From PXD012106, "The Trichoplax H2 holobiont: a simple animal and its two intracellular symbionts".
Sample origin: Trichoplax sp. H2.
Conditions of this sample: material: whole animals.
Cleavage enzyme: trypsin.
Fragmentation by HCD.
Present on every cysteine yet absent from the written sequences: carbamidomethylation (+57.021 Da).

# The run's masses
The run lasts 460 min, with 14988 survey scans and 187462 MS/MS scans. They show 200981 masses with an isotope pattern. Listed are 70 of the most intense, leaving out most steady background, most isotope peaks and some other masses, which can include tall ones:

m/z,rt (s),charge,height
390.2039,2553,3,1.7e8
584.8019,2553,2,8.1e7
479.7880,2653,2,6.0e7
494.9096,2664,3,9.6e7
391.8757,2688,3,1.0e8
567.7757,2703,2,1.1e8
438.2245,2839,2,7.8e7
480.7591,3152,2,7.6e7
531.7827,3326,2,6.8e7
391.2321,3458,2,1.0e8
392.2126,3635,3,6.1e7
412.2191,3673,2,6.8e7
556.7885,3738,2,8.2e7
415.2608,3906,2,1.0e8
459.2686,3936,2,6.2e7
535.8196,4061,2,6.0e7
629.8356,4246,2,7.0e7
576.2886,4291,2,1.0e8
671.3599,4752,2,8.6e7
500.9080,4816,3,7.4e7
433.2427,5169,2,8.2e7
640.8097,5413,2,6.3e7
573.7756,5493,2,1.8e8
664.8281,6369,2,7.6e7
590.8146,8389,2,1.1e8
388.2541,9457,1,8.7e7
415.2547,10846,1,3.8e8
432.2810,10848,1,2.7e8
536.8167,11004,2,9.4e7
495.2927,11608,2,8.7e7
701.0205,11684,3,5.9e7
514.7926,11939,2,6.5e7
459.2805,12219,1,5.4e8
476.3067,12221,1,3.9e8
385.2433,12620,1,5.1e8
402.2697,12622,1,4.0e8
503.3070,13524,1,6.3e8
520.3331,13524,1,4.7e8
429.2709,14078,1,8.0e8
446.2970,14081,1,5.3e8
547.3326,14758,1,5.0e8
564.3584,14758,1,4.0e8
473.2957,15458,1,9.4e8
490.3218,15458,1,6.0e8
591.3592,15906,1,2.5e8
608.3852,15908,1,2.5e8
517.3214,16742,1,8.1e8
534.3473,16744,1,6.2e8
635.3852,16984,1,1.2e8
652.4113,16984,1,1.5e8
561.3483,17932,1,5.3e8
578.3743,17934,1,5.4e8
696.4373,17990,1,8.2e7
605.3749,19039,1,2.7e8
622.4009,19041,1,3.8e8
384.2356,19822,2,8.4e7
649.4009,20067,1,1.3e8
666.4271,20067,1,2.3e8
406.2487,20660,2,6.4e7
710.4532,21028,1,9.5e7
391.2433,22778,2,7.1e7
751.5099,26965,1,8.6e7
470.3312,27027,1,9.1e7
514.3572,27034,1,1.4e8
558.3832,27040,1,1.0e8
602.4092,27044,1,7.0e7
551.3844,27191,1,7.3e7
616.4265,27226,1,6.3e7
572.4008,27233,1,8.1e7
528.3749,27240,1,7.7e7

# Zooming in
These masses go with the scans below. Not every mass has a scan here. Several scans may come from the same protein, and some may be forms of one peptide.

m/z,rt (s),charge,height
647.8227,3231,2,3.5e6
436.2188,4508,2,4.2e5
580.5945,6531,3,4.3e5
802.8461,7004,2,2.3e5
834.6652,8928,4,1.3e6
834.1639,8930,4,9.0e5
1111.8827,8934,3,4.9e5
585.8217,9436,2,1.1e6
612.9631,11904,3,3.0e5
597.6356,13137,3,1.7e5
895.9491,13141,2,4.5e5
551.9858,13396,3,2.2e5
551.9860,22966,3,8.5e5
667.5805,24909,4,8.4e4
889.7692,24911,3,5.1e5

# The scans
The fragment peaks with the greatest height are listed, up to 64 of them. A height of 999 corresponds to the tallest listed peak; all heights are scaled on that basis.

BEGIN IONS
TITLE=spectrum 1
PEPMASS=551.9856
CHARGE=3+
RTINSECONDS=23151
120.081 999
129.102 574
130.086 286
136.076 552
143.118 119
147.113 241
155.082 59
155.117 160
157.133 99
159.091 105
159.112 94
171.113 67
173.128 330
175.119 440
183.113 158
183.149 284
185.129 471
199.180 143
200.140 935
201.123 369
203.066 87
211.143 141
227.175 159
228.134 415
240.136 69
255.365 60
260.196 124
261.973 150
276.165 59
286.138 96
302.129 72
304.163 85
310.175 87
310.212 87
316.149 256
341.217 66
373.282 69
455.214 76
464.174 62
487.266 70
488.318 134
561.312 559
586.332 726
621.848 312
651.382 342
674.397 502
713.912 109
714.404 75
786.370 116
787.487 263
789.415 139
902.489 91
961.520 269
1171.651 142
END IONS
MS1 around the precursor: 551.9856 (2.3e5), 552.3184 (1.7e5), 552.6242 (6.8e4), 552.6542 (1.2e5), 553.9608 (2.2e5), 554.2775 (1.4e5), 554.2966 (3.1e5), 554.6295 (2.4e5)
Candidates:
  NLLAAPIEDSKELLK, probability 99%
Source protein: Protein transport protein SEC23 (TRIADDRAFT_51161, B3SCN7, Trichoplax adhaerens)
Peaks accounted for: {"200.140": "a2", "586.332": "y10^2+", "129.102": "y1-H2O", "228.134": "b2", "621.848": "y11^2+", "130.086": "y1-NH3", "961.520": "y8", "147.113": "y1", "1171.651": "y10", "260.196": "y2", "713.912": "y13^2+", "455.214": "internal PIED", "373.282": "y3", "240.136": "internal AAP", "341.217": "b3"}

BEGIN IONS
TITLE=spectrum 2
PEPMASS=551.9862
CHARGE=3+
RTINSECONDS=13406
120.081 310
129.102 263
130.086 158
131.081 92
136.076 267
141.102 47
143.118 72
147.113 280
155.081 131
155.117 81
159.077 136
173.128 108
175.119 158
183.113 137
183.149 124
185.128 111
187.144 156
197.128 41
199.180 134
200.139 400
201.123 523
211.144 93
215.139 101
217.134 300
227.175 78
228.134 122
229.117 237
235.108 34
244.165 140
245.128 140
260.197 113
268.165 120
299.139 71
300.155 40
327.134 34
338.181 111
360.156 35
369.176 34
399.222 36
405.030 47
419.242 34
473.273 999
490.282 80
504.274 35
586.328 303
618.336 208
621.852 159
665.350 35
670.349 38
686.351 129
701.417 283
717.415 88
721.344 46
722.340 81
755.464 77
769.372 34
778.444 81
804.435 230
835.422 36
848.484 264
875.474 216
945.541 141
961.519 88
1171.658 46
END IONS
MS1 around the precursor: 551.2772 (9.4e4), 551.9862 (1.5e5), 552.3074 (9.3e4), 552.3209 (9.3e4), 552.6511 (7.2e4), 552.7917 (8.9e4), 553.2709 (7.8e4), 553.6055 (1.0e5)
The same precursor as scan 1, but 162 min earlier. Shared peaks include that scan's b2, y1, y2, y8, y10, y10^2+ and y11^2+.
Candidates:
  NLLAAPIEDSKELLK, probability 99%
Source protein: Protein transport protein SEC23 (TRIADDRAFT_51161, B3SCN7, Trichoplax adhaerens)
Peaks accounted for: {"200.139": "a2", "586.328": "y10^2+", "147.113": "y1", "129.102": "y1-H2O", "621.852": "y11^2+", "130.086": "y1-NH3", "187.144": "y3^2+", "228.134": "b2", "260.197": "y2", "961.519": "y8", "1171.658": "y10"}

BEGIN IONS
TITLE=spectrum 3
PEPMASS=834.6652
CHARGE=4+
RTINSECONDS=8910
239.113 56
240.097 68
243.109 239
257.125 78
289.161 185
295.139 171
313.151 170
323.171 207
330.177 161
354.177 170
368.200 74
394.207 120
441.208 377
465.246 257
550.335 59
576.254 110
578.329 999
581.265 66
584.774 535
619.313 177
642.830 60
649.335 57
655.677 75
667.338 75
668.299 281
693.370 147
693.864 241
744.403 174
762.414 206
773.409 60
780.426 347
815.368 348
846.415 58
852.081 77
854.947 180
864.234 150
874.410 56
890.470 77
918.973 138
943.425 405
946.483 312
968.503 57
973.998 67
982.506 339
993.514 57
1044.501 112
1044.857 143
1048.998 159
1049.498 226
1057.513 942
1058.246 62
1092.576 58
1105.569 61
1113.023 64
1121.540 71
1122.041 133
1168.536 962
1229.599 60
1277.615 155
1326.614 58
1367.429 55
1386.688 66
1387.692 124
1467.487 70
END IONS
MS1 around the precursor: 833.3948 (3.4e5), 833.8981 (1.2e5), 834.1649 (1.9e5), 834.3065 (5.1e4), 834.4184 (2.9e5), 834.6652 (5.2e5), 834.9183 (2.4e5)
Candidates:
  TTPPQAAIPSQQPNRPPQQQPQQFSYENR via the M+2 peak, probability 90%
Source protein: Protein transport protein SEC23 (TRIADDRAFT_51161, B3SCN7, Trichoplax adhaerens)
Peaks accounted for: {"578.329": "internal PPQAAI", "1168.536": "y9", "1057.513": "y17^2+", "584.774": "y9^2+", "943.425": "y7", "441.208": "internal PSQQ", "815.368": "y6", "780.426": "b8", "668.299": "y5", "465.246": "internal PPQAA", "1049.498": "y17-NH3^2+ iso1", "323.171": "internal PPQ", "762.414": "b8-H2O", "289.161": "y2", "295.139": "internal PSQ-H2O", "313.151": "internal PSQ", "354.177": "internal QQP", "1048.998": "y17-NH3^2+", "1277.615": "y21^2+", "1122.041": "y18^2+ iso1", "394.207": "internal PPQA", "576.254": "y9-NH3^2+", "257.125": "internal QQ", "852.081": "y21^3+", "667.338": "b7", "1121.540": "y18^2+", "581.265": "y4", "1113.023": "y18-NH3^2+", "1092.576": "b11", "649.335": "b7-H2O"}

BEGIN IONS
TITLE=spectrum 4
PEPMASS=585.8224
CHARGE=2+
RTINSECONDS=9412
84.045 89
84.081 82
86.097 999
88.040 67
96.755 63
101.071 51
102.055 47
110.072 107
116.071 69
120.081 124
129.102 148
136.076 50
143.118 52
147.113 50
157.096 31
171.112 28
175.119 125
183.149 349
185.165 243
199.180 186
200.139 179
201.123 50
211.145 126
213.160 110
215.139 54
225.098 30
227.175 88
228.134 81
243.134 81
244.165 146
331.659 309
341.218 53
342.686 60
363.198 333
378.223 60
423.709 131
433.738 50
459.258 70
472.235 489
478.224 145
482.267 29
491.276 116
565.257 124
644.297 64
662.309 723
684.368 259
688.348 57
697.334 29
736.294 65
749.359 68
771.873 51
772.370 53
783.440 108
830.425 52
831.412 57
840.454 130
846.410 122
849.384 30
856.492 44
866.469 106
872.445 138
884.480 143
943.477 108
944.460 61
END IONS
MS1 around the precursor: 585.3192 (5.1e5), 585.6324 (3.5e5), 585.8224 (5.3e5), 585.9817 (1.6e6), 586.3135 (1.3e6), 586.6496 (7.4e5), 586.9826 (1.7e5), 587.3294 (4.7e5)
Relative to scan 1, the neutral mass is about 483.30 Da lighter. Shared peaks include scan 1's b2, b3 and y1. Shifted by that mass: that scan's y10 to 688.348 (y6 here).
Candidates:
  NLLAAPIEDSK, probability 75%
  ILPPGEWTTR via the M+1 peak, probability 10%
Source protein: Protein transport protein SEC23 (TRIADDRAFT_51161, B3SCN7, Trichoplax adhaerens), if the peptide is right
Peaks accounted for, taking the likeliest candidate: {"86.097": "imm L/I", "200.139": "a2", "129.102": "y1-H2O", "84.045": "imm E-H2O", "84.081": "imm K-NH3", "228.134": "b2", "88.040": "imm D", "688.348": "y6", "341.218": "b3", "830.425": "y8", "147.113": "y1", "102.055": "imm E"}
Another precursor seems to contribute: IGRIEDVTPIPSDSTR (3+, m/z 585.98): b2 171.112, y1 175.119, y3 363.198, y4 478.224, y5 565.257, y6 662.309, b6 684.368, b7 783.440, y8 872.445, b8 884.480

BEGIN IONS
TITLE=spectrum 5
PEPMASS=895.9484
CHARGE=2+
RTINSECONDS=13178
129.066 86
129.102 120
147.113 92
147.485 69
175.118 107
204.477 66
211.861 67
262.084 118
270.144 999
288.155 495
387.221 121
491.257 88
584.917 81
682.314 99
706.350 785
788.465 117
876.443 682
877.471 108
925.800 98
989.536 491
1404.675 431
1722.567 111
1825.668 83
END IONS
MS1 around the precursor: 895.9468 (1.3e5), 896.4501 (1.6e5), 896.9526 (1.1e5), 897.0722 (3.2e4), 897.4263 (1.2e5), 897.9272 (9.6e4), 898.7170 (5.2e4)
Candidates:
  SSIVGDNEIGIGGTSAWK, probability 90%
Source protein: Protein transport protein SEC23 (TRIADDRAFT_51161, B3SCN7, Trichoplax adhaerens)
Peaks accounted for: {"270.144": "b3-H2O", "706.350": "y7", "876.443": "y9", "288.155": "b3", "989.536": "y10", "1404.675": "y14", "387.221": "b4", "129.102": "y1-H2O", "147.113": "y1", "491.257": "y4"}

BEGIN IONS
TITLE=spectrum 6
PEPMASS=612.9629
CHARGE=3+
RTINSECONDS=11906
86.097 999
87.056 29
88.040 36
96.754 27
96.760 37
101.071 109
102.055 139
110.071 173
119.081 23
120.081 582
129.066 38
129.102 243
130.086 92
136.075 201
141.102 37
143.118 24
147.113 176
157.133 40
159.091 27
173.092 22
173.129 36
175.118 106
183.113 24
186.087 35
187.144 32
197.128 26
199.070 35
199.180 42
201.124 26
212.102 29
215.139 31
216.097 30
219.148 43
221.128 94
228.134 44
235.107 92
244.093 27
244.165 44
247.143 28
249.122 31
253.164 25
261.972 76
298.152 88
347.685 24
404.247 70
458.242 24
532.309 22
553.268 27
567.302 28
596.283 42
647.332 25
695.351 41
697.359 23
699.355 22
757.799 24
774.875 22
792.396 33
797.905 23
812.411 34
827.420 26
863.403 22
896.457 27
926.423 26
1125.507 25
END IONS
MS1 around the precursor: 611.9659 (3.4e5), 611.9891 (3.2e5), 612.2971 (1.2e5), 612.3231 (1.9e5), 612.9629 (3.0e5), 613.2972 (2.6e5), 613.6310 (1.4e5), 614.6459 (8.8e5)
Candidates:
  QSFIHVFDTDDQGSLK, probability 90%
Source protein: Protein transport protein SEC23 (TRIADDRAFT_51161, B3SCN7, Trichoplax adhaerens)
Peaks accounted for: {"86.097": "imm L/I", "120.081": "imm F", "129.102": "y1-H2O", "147.113": "y1", "110.071": "imm H", "101.071": "a1", "235.107": "internal SF", "130.086": "y1-NH3", "298.152": "b5-H2O^2+", "404.247": "y4", "219.148": "internal VF-CO", "596.283": "b5-NH3", "695.351": "b6-NH3", "173.129": "internal SL-CO", "88.040": "imm D", "186.087": "internal QG", "199.070": "b2-NH3", "216.097": "b2", "247.143": "internal VF", "244.093": "internal DQ", "201.124": "internal SL", "647.332": "y6", "1125.507": "y10", "347.685": "b6-H2O^2+", "183.113": "internal SL-H2O", "458.242": "b4-H2O", "532.309": "y5", "863.403": "y8"}

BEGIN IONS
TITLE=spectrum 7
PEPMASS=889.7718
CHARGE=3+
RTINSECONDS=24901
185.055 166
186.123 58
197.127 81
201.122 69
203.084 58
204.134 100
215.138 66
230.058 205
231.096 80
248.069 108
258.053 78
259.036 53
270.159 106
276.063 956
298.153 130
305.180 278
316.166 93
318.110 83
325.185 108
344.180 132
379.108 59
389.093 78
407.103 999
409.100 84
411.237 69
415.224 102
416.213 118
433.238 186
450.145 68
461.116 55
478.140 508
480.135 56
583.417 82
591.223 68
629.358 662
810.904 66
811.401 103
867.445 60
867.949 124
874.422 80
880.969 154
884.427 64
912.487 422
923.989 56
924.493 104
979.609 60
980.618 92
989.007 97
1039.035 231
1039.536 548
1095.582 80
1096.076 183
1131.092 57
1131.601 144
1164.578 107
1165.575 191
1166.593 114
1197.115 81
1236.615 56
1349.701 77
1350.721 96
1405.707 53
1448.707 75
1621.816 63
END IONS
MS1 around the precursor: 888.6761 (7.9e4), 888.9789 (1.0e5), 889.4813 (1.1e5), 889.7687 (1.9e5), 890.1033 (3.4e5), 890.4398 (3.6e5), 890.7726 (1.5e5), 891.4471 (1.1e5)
Candidates:
  CDMAITELLSQLQHDPWPVQTGK, probability 99%
Source protein: Protein transport protein SEC23 (TRIADDRAFT_51161, B3SCN7, Trichoplax adhaerens)
Peaks accounted for: {"407.103": "b3", "276.063": "b2", "629.358": "y6", "1039.536": "y18^2+ iso1", "478.140": "b4", "912.487": "y8", "305.180": "y3", "1039.035": "y18^2+", "433.238": "y4", "1096.076": "y19^2+ iso1", "1131.601": "y20^2+ iso1", "344.180": "internal ITE", "867.949": "y15^2+ iso1", "416.213": "y4-NH3", "325.185": "internal PVQ", "248.069": "a2", "1164.578": "y10", "924.493": "y16^2+ iso1", "811.401": "y14^2+ iso1", "415.224": "y4-H2O", "204.134": "y2", "316.166": "internal MAI", "318.110": "internal DMA", "197.127": "internal PV", "231.096": "internal TE", "1095.582": "y19^2+", "389.093": "b3-H2O", "258.053": "b2-H2O", "201.122": "internal LS", "591.223": "b5", "450.145": "a4", "810.904": "y14^2+", "215.138": "internal IT", "867.445": "y15^2+", "379.108": "a3", "186.123": "y2-H2O", "203.084": "internal MA", "1131.092": "y20^2+", "923.989": "y16^2+", "1405.707": "y12"}

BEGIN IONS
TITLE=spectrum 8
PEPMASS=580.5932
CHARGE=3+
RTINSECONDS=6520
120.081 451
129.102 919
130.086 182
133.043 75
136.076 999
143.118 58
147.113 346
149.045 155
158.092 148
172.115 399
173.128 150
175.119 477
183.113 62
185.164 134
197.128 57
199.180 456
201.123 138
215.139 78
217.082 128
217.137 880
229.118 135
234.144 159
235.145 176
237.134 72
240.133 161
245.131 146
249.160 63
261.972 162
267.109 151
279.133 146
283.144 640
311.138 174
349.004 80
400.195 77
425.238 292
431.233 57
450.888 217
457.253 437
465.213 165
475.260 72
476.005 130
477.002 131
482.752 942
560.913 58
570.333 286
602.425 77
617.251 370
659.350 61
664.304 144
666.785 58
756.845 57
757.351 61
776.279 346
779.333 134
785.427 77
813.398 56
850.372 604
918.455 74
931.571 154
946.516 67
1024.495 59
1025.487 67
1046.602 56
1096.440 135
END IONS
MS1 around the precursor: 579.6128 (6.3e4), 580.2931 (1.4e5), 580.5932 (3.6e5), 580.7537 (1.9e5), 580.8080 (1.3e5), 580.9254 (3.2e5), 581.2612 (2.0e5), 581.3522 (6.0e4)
Candidates:
  MIYVHELNCDGCTK, probability 80%
Source protein: Protein transport protein SEC23 (TRIADDRAFT_51161, B3SCN7, Trichoplax adhaerens), if the peptide is right
Peaks accounted for: {"136.076": "imm Y", "129.102": "y1-H2O", "217.137": "a2", "617.251": "y10^2+", "147.113": "y1", "130.086": "y1-NH3", "465.213": "y4", "245.131": "b2", "1096.440": "y9", "400.195": "internal YVH", "133.043": "imm C(cam)", "666.785": "b11^2+"}

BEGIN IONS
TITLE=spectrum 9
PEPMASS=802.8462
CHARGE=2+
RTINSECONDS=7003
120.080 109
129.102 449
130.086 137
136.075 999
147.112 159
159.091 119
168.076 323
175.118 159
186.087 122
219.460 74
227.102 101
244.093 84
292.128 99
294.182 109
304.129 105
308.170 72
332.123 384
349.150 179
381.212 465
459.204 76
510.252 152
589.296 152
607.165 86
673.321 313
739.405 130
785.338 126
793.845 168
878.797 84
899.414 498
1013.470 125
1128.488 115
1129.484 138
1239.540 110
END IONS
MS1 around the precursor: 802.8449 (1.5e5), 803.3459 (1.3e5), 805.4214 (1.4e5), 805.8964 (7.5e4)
Candidates:
  QGYQDNPEYESFK, probability 99%
Source protein: Protein transport protein SEC23 (TRIADDRAFT_51161, B3SCN7, Trichoplax adhaerens)
Peaks accounted for: {"136.075": "imm Y", "899.414": "y7", "381.212": "y3", "129.102": "y1-H2O", "332.123": "b3-NH3", "168.076": "b2-H2O", "673.321": "y5", "349.150": "b3", "793.845": "parent-H2O^2+", "147.112": "y1", "510.252": "y4", "1129.484": "y9 iso1", "130.086": "y1-NH3", "785.338": "y6-NH3", "1013.470": "y8", "186.087": "b2", "1128.488": "y9", "120.080": "imm F", "294.182": "y2", "227.102": "internal PE", "292.128": "internal YQ", "244.093": "internal QD", "459.204": "b4-H2O"}

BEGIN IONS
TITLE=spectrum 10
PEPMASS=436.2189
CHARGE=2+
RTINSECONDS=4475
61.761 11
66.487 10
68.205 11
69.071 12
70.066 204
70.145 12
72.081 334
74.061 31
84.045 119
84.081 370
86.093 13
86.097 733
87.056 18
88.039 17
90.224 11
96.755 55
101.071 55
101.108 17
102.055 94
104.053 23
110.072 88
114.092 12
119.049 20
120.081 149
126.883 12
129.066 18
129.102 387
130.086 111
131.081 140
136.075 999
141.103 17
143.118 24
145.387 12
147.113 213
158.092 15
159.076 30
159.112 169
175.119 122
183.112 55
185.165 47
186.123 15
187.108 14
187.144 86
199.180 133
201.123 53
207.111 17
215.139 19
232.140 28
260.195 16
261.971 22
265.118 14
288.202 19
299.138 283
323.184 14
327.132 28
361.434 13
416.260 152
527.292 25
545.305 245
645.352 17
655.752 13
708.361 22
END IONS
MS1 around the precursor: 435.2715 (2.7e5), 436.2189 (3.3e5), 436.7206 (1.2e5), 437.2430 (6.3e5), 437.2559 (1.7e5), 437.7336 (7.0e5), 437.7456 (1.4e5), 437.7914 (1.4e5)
Candidates:
  YYEALGR, probability 95%
Source protein: Protein transport protein SEC23 (TRIADDRAFT_51161, B3SCN7, Trichoplax adhaerens)
Peaks accounted for: {"136.075": "imm Y", "86.097": "imm L/I", "299.138": "a2", "545.305": "y5", "416.260": "y4", "175.119": "y1", "84.045": "imm E-H2O", "102.055": "imm E", "327.132": "b2", "232.140": "y2", "527.292": "y5-H2O", "708.361": "y6", "158.092": "y1-NH3"}

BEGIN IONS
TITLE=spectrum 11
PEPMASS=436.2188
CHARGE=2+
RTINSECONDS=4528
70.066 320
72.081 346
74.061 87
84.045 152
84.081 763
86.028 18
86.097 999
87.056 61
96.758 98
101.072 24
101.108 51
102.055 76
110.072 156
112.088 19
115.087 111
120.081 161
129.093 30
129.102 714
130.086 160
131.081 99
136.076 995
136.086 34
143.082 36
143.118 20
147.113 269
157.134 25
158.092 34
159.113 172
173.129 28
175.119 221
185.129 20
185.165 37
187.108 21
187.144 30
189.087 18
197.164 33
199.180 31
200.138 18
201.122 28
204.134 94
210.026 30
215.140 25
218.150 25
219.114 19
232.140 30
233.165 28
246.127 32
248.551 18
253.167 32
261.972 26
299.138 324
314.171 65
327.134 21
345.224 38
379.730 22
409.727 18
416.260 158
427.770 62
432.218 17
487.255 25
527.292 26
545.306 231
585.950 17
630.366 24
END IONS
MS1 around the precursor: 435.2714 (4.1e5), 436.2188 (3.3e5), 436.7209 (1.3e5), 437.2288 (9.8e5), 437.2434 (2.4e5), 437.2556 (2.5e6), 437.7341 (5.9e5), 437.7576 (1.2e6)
The same precursor as scan 10. Recurring here: scan 10's b2, y1, y2, y4 and y5.
Candidates:
  YYEALGR, probability 95%
Source protein: Protein transport protein SEC23 (TRIADDRAFT_51161, B3SCN7, Trichoplax adhaerens)
Peaks accounted for: {"86.097": "imm L/I", "136.076": "imm Y", "299.138": "a2", "545.306": "y5", "175.119": "y1", "416.260": "y4", "84.045": "imm E-H2O", "102.055": "imm E", "314.171": "internal EAL", "345.224": "y3", "158.092": "y1-NH3", "232.140": "y2", "527.292": "y5-H2O", "327.134": "b2", "112.088": "imm R-NH3"}

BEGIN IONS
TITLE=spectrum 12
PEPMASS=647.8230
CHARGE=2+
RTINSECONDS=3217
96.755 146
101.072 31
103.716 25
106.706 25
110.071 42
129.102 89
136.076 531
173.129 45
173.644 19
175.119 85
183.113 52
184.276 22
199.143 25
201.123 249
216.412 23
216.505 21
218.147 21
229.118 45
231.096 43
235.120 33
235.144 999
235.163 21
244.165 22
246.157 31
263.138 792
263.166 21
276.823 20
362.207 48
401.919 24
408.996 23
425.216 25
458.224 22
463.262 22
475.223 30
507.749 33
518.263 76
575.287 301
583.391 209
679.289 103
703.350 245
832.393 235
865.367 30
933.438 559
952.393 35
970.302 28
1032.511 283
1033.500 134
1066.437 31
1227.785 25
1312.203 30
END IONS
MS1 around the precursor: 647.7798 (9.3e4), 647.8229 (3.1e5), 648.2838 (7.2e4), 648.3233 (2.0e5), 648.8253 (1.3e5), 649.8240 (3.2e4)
Candidates:
  YVVTEQGGSQAR, probability 99%
Source protein: Protein transport protein SEC23 (TRIADDRAFT_51161, B3SCN7, Trichoplax adhaerens)
Peaks accounted for: {"235.144": "a2", "263.138": "b2", "933.438": "y9", "136.076": "imm Y", "575.287": "y6", "1032.511": "y10", "201.123": "internal VT", "703.350": "y7", "832.393": "y8", "175.119": "y1", "518.263": "y5", "183.113": "internal VT-H2O", "362.207": "b3", "173.129": "internal VT-CO", "231.096": "internal TE", "507.749": "y10-H2O^2+", "101.072": "imm Q", "246.157": "y2", "199.143": "internal VV", "458.224": "y9-H2O^2+", "463.262": "b4"}

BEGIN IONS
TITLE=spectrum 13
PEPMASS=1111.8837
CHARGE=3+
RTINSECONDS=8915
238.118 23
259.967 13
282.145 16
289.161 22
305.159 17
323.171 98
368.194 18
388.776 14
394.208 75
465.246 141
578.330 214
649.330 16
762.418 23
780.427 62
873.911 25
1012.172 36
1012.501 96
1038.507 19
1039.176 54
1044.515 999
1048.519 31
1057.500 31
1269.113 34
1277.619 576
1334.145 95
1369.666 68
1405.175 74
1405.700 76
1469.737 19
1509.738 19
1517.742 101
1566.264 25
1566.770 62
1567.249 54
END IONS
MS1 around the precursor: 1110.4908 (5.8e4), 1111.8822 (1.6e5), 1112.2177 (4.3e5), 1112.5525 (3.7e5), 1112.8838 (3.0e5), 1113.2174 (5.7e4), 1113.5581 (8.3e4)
Candidates:
  TTPPQAAIPSQQPNRPPQQQPQQFSYENR, probability 90%
Source protein: Protein transport protein SEC23 (TRIADDRAFT_51161, B3SCN7, Trichoplax adhaerens)
Peaks accounted for: {"1044.515": "y27^3+", "1277.619": "y21^2+", "578.330": "internal PPQAAI", "465.246": "internal PPQAA", "1517.742": "y26^2+", "323.171": "internal PPQ", "1334.145": "y22^2+", "394.208": "internal PPQA", "1405.175": "y24^2+", "1369.666": "y23^2+", "780.427": "b8", "1566.770": "y27^2+ iso1", "1269.113": "y21-NH3^2+", "1048.519": "y17-H2O^2+", "1057.500": "y17^2+", "873.911": "y14^2+", "1566.264": "y27^2+", "762.418": "b8-H2O", "289.161": "y2", "368.194": "internal PQAA", "649.330": "b7-H2O", "282.145": "b3-H2O"}

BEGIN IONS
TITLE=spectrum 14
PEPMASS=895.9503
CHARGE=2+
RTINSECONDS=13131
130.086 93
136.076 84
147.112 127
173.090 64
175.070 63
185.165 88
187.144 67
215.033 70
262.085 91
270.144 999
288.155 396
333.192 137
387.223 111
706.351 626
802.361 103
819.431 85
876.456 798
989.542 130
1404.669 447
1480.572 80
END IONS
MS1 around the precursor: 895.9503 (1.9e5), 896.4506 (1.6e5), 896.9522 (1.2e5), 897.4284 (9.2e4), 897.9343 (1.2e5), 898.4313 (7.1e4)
Same precursor as scan 5. The peaks in common include scan 5's b3, b4, y1, y7, y9, y10 and y14.
Candidates:
  SSIVGDNEIGIGGTSAWK, probability 99%
Source protein: Protein transport protein SEC23 (TRIADDRAFT_51161, B3SCN7, Trichoplax adhaerens)
Peaks accounted for: {"270.144": "b3-H2O", "876.456": "y9", "706.351": "y7", "1404.669": "y14", "288.155": "b3", "333.192": "y2", "989.542": "y10", "147.112": "y1", "387.223": "b4", "802.361": "b8", "130.086": "y1-NH3", "819.431": "y8", "175.070": "b2"}

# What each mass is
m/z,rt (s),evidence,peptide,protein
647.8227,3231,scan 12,YVVTEQGGSQAR,Protein transport protein SEC23 (B3SCN7)
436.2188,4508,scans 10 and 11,YYEALGR,Protein transport protein SEC23 (B3SCN7)
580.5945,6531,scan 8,MIYVHELNCDGCTK (uncertain),"Protein transport protein SEC23 (B3SCN7), if the peptide is right"
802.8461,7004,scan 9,QGYQDNPEYESFK,Protein transport protein SEC23 (B3SCN7)
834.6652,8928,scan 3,TTPPQAAIPSQQPNRPPQQQPQQFSYENR via the M+2 peak,Protein transport protein SEC23 (B3SCN7)
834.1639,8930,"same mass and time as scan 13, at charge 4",TTPPQAAIPSQQPNRPPQQQPQQFSYENR,Protein transport protein SEC23 (B3SCN7)
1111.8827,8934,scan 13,TTPPQAAIPSQQPNRPPQQQPQQFSYENR,Protein transport protein SEC23 (B3SCN7)
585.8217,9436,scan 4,NLLAAPIEDSK (uncertain),"Protein transport protein SEC23 (B3SCN7), if the peptide is right"
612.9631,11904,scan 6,QSFIHVFDTDDQGSLK,Protein transport protein SEC23 (B3SCN7)
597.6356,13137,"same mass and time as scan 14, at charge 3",SSIVGDNEIGIGGTSAWK,Protein transport protein SEC23 (B3SCN7)
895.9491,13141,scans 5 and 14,SSIVGDNEIGIGGTSAWK,Protein transport protein SEC23 (B3SCN7)
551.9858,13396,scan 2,NLLAAPIEDSKELLK,Protein transport protein SEC23 (B3SCN7)
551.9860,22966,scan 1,NLLAAPIEDSKELLK,Protein transport protein SEC23 (B3SCN7)
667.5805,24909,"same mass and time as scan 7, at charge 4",CDMAITELLSQLQHDPWPVQTGK,Protein transport protein SEC23 (B3SCN7)
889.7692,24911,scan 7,CDMAITELLSQLQHDPWPVQTGK,Protein transport protein SEC23 (B3SCN7)

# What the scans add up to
- Scans 1, 2, 3, 5, 6, 7, 9, 10, 11, 12, 13 and 14: 8 peptides of Protein transport protein SEC23 (TRIADDRAFT_51161, B3SCN7, Trichoplax adhaerens). These scans cover residues 215-243, 251-273, 345-351, 399-414, 445-462, 685-712 and 720-731 of its 780 residues. Scans 4 and 8 may belong here too.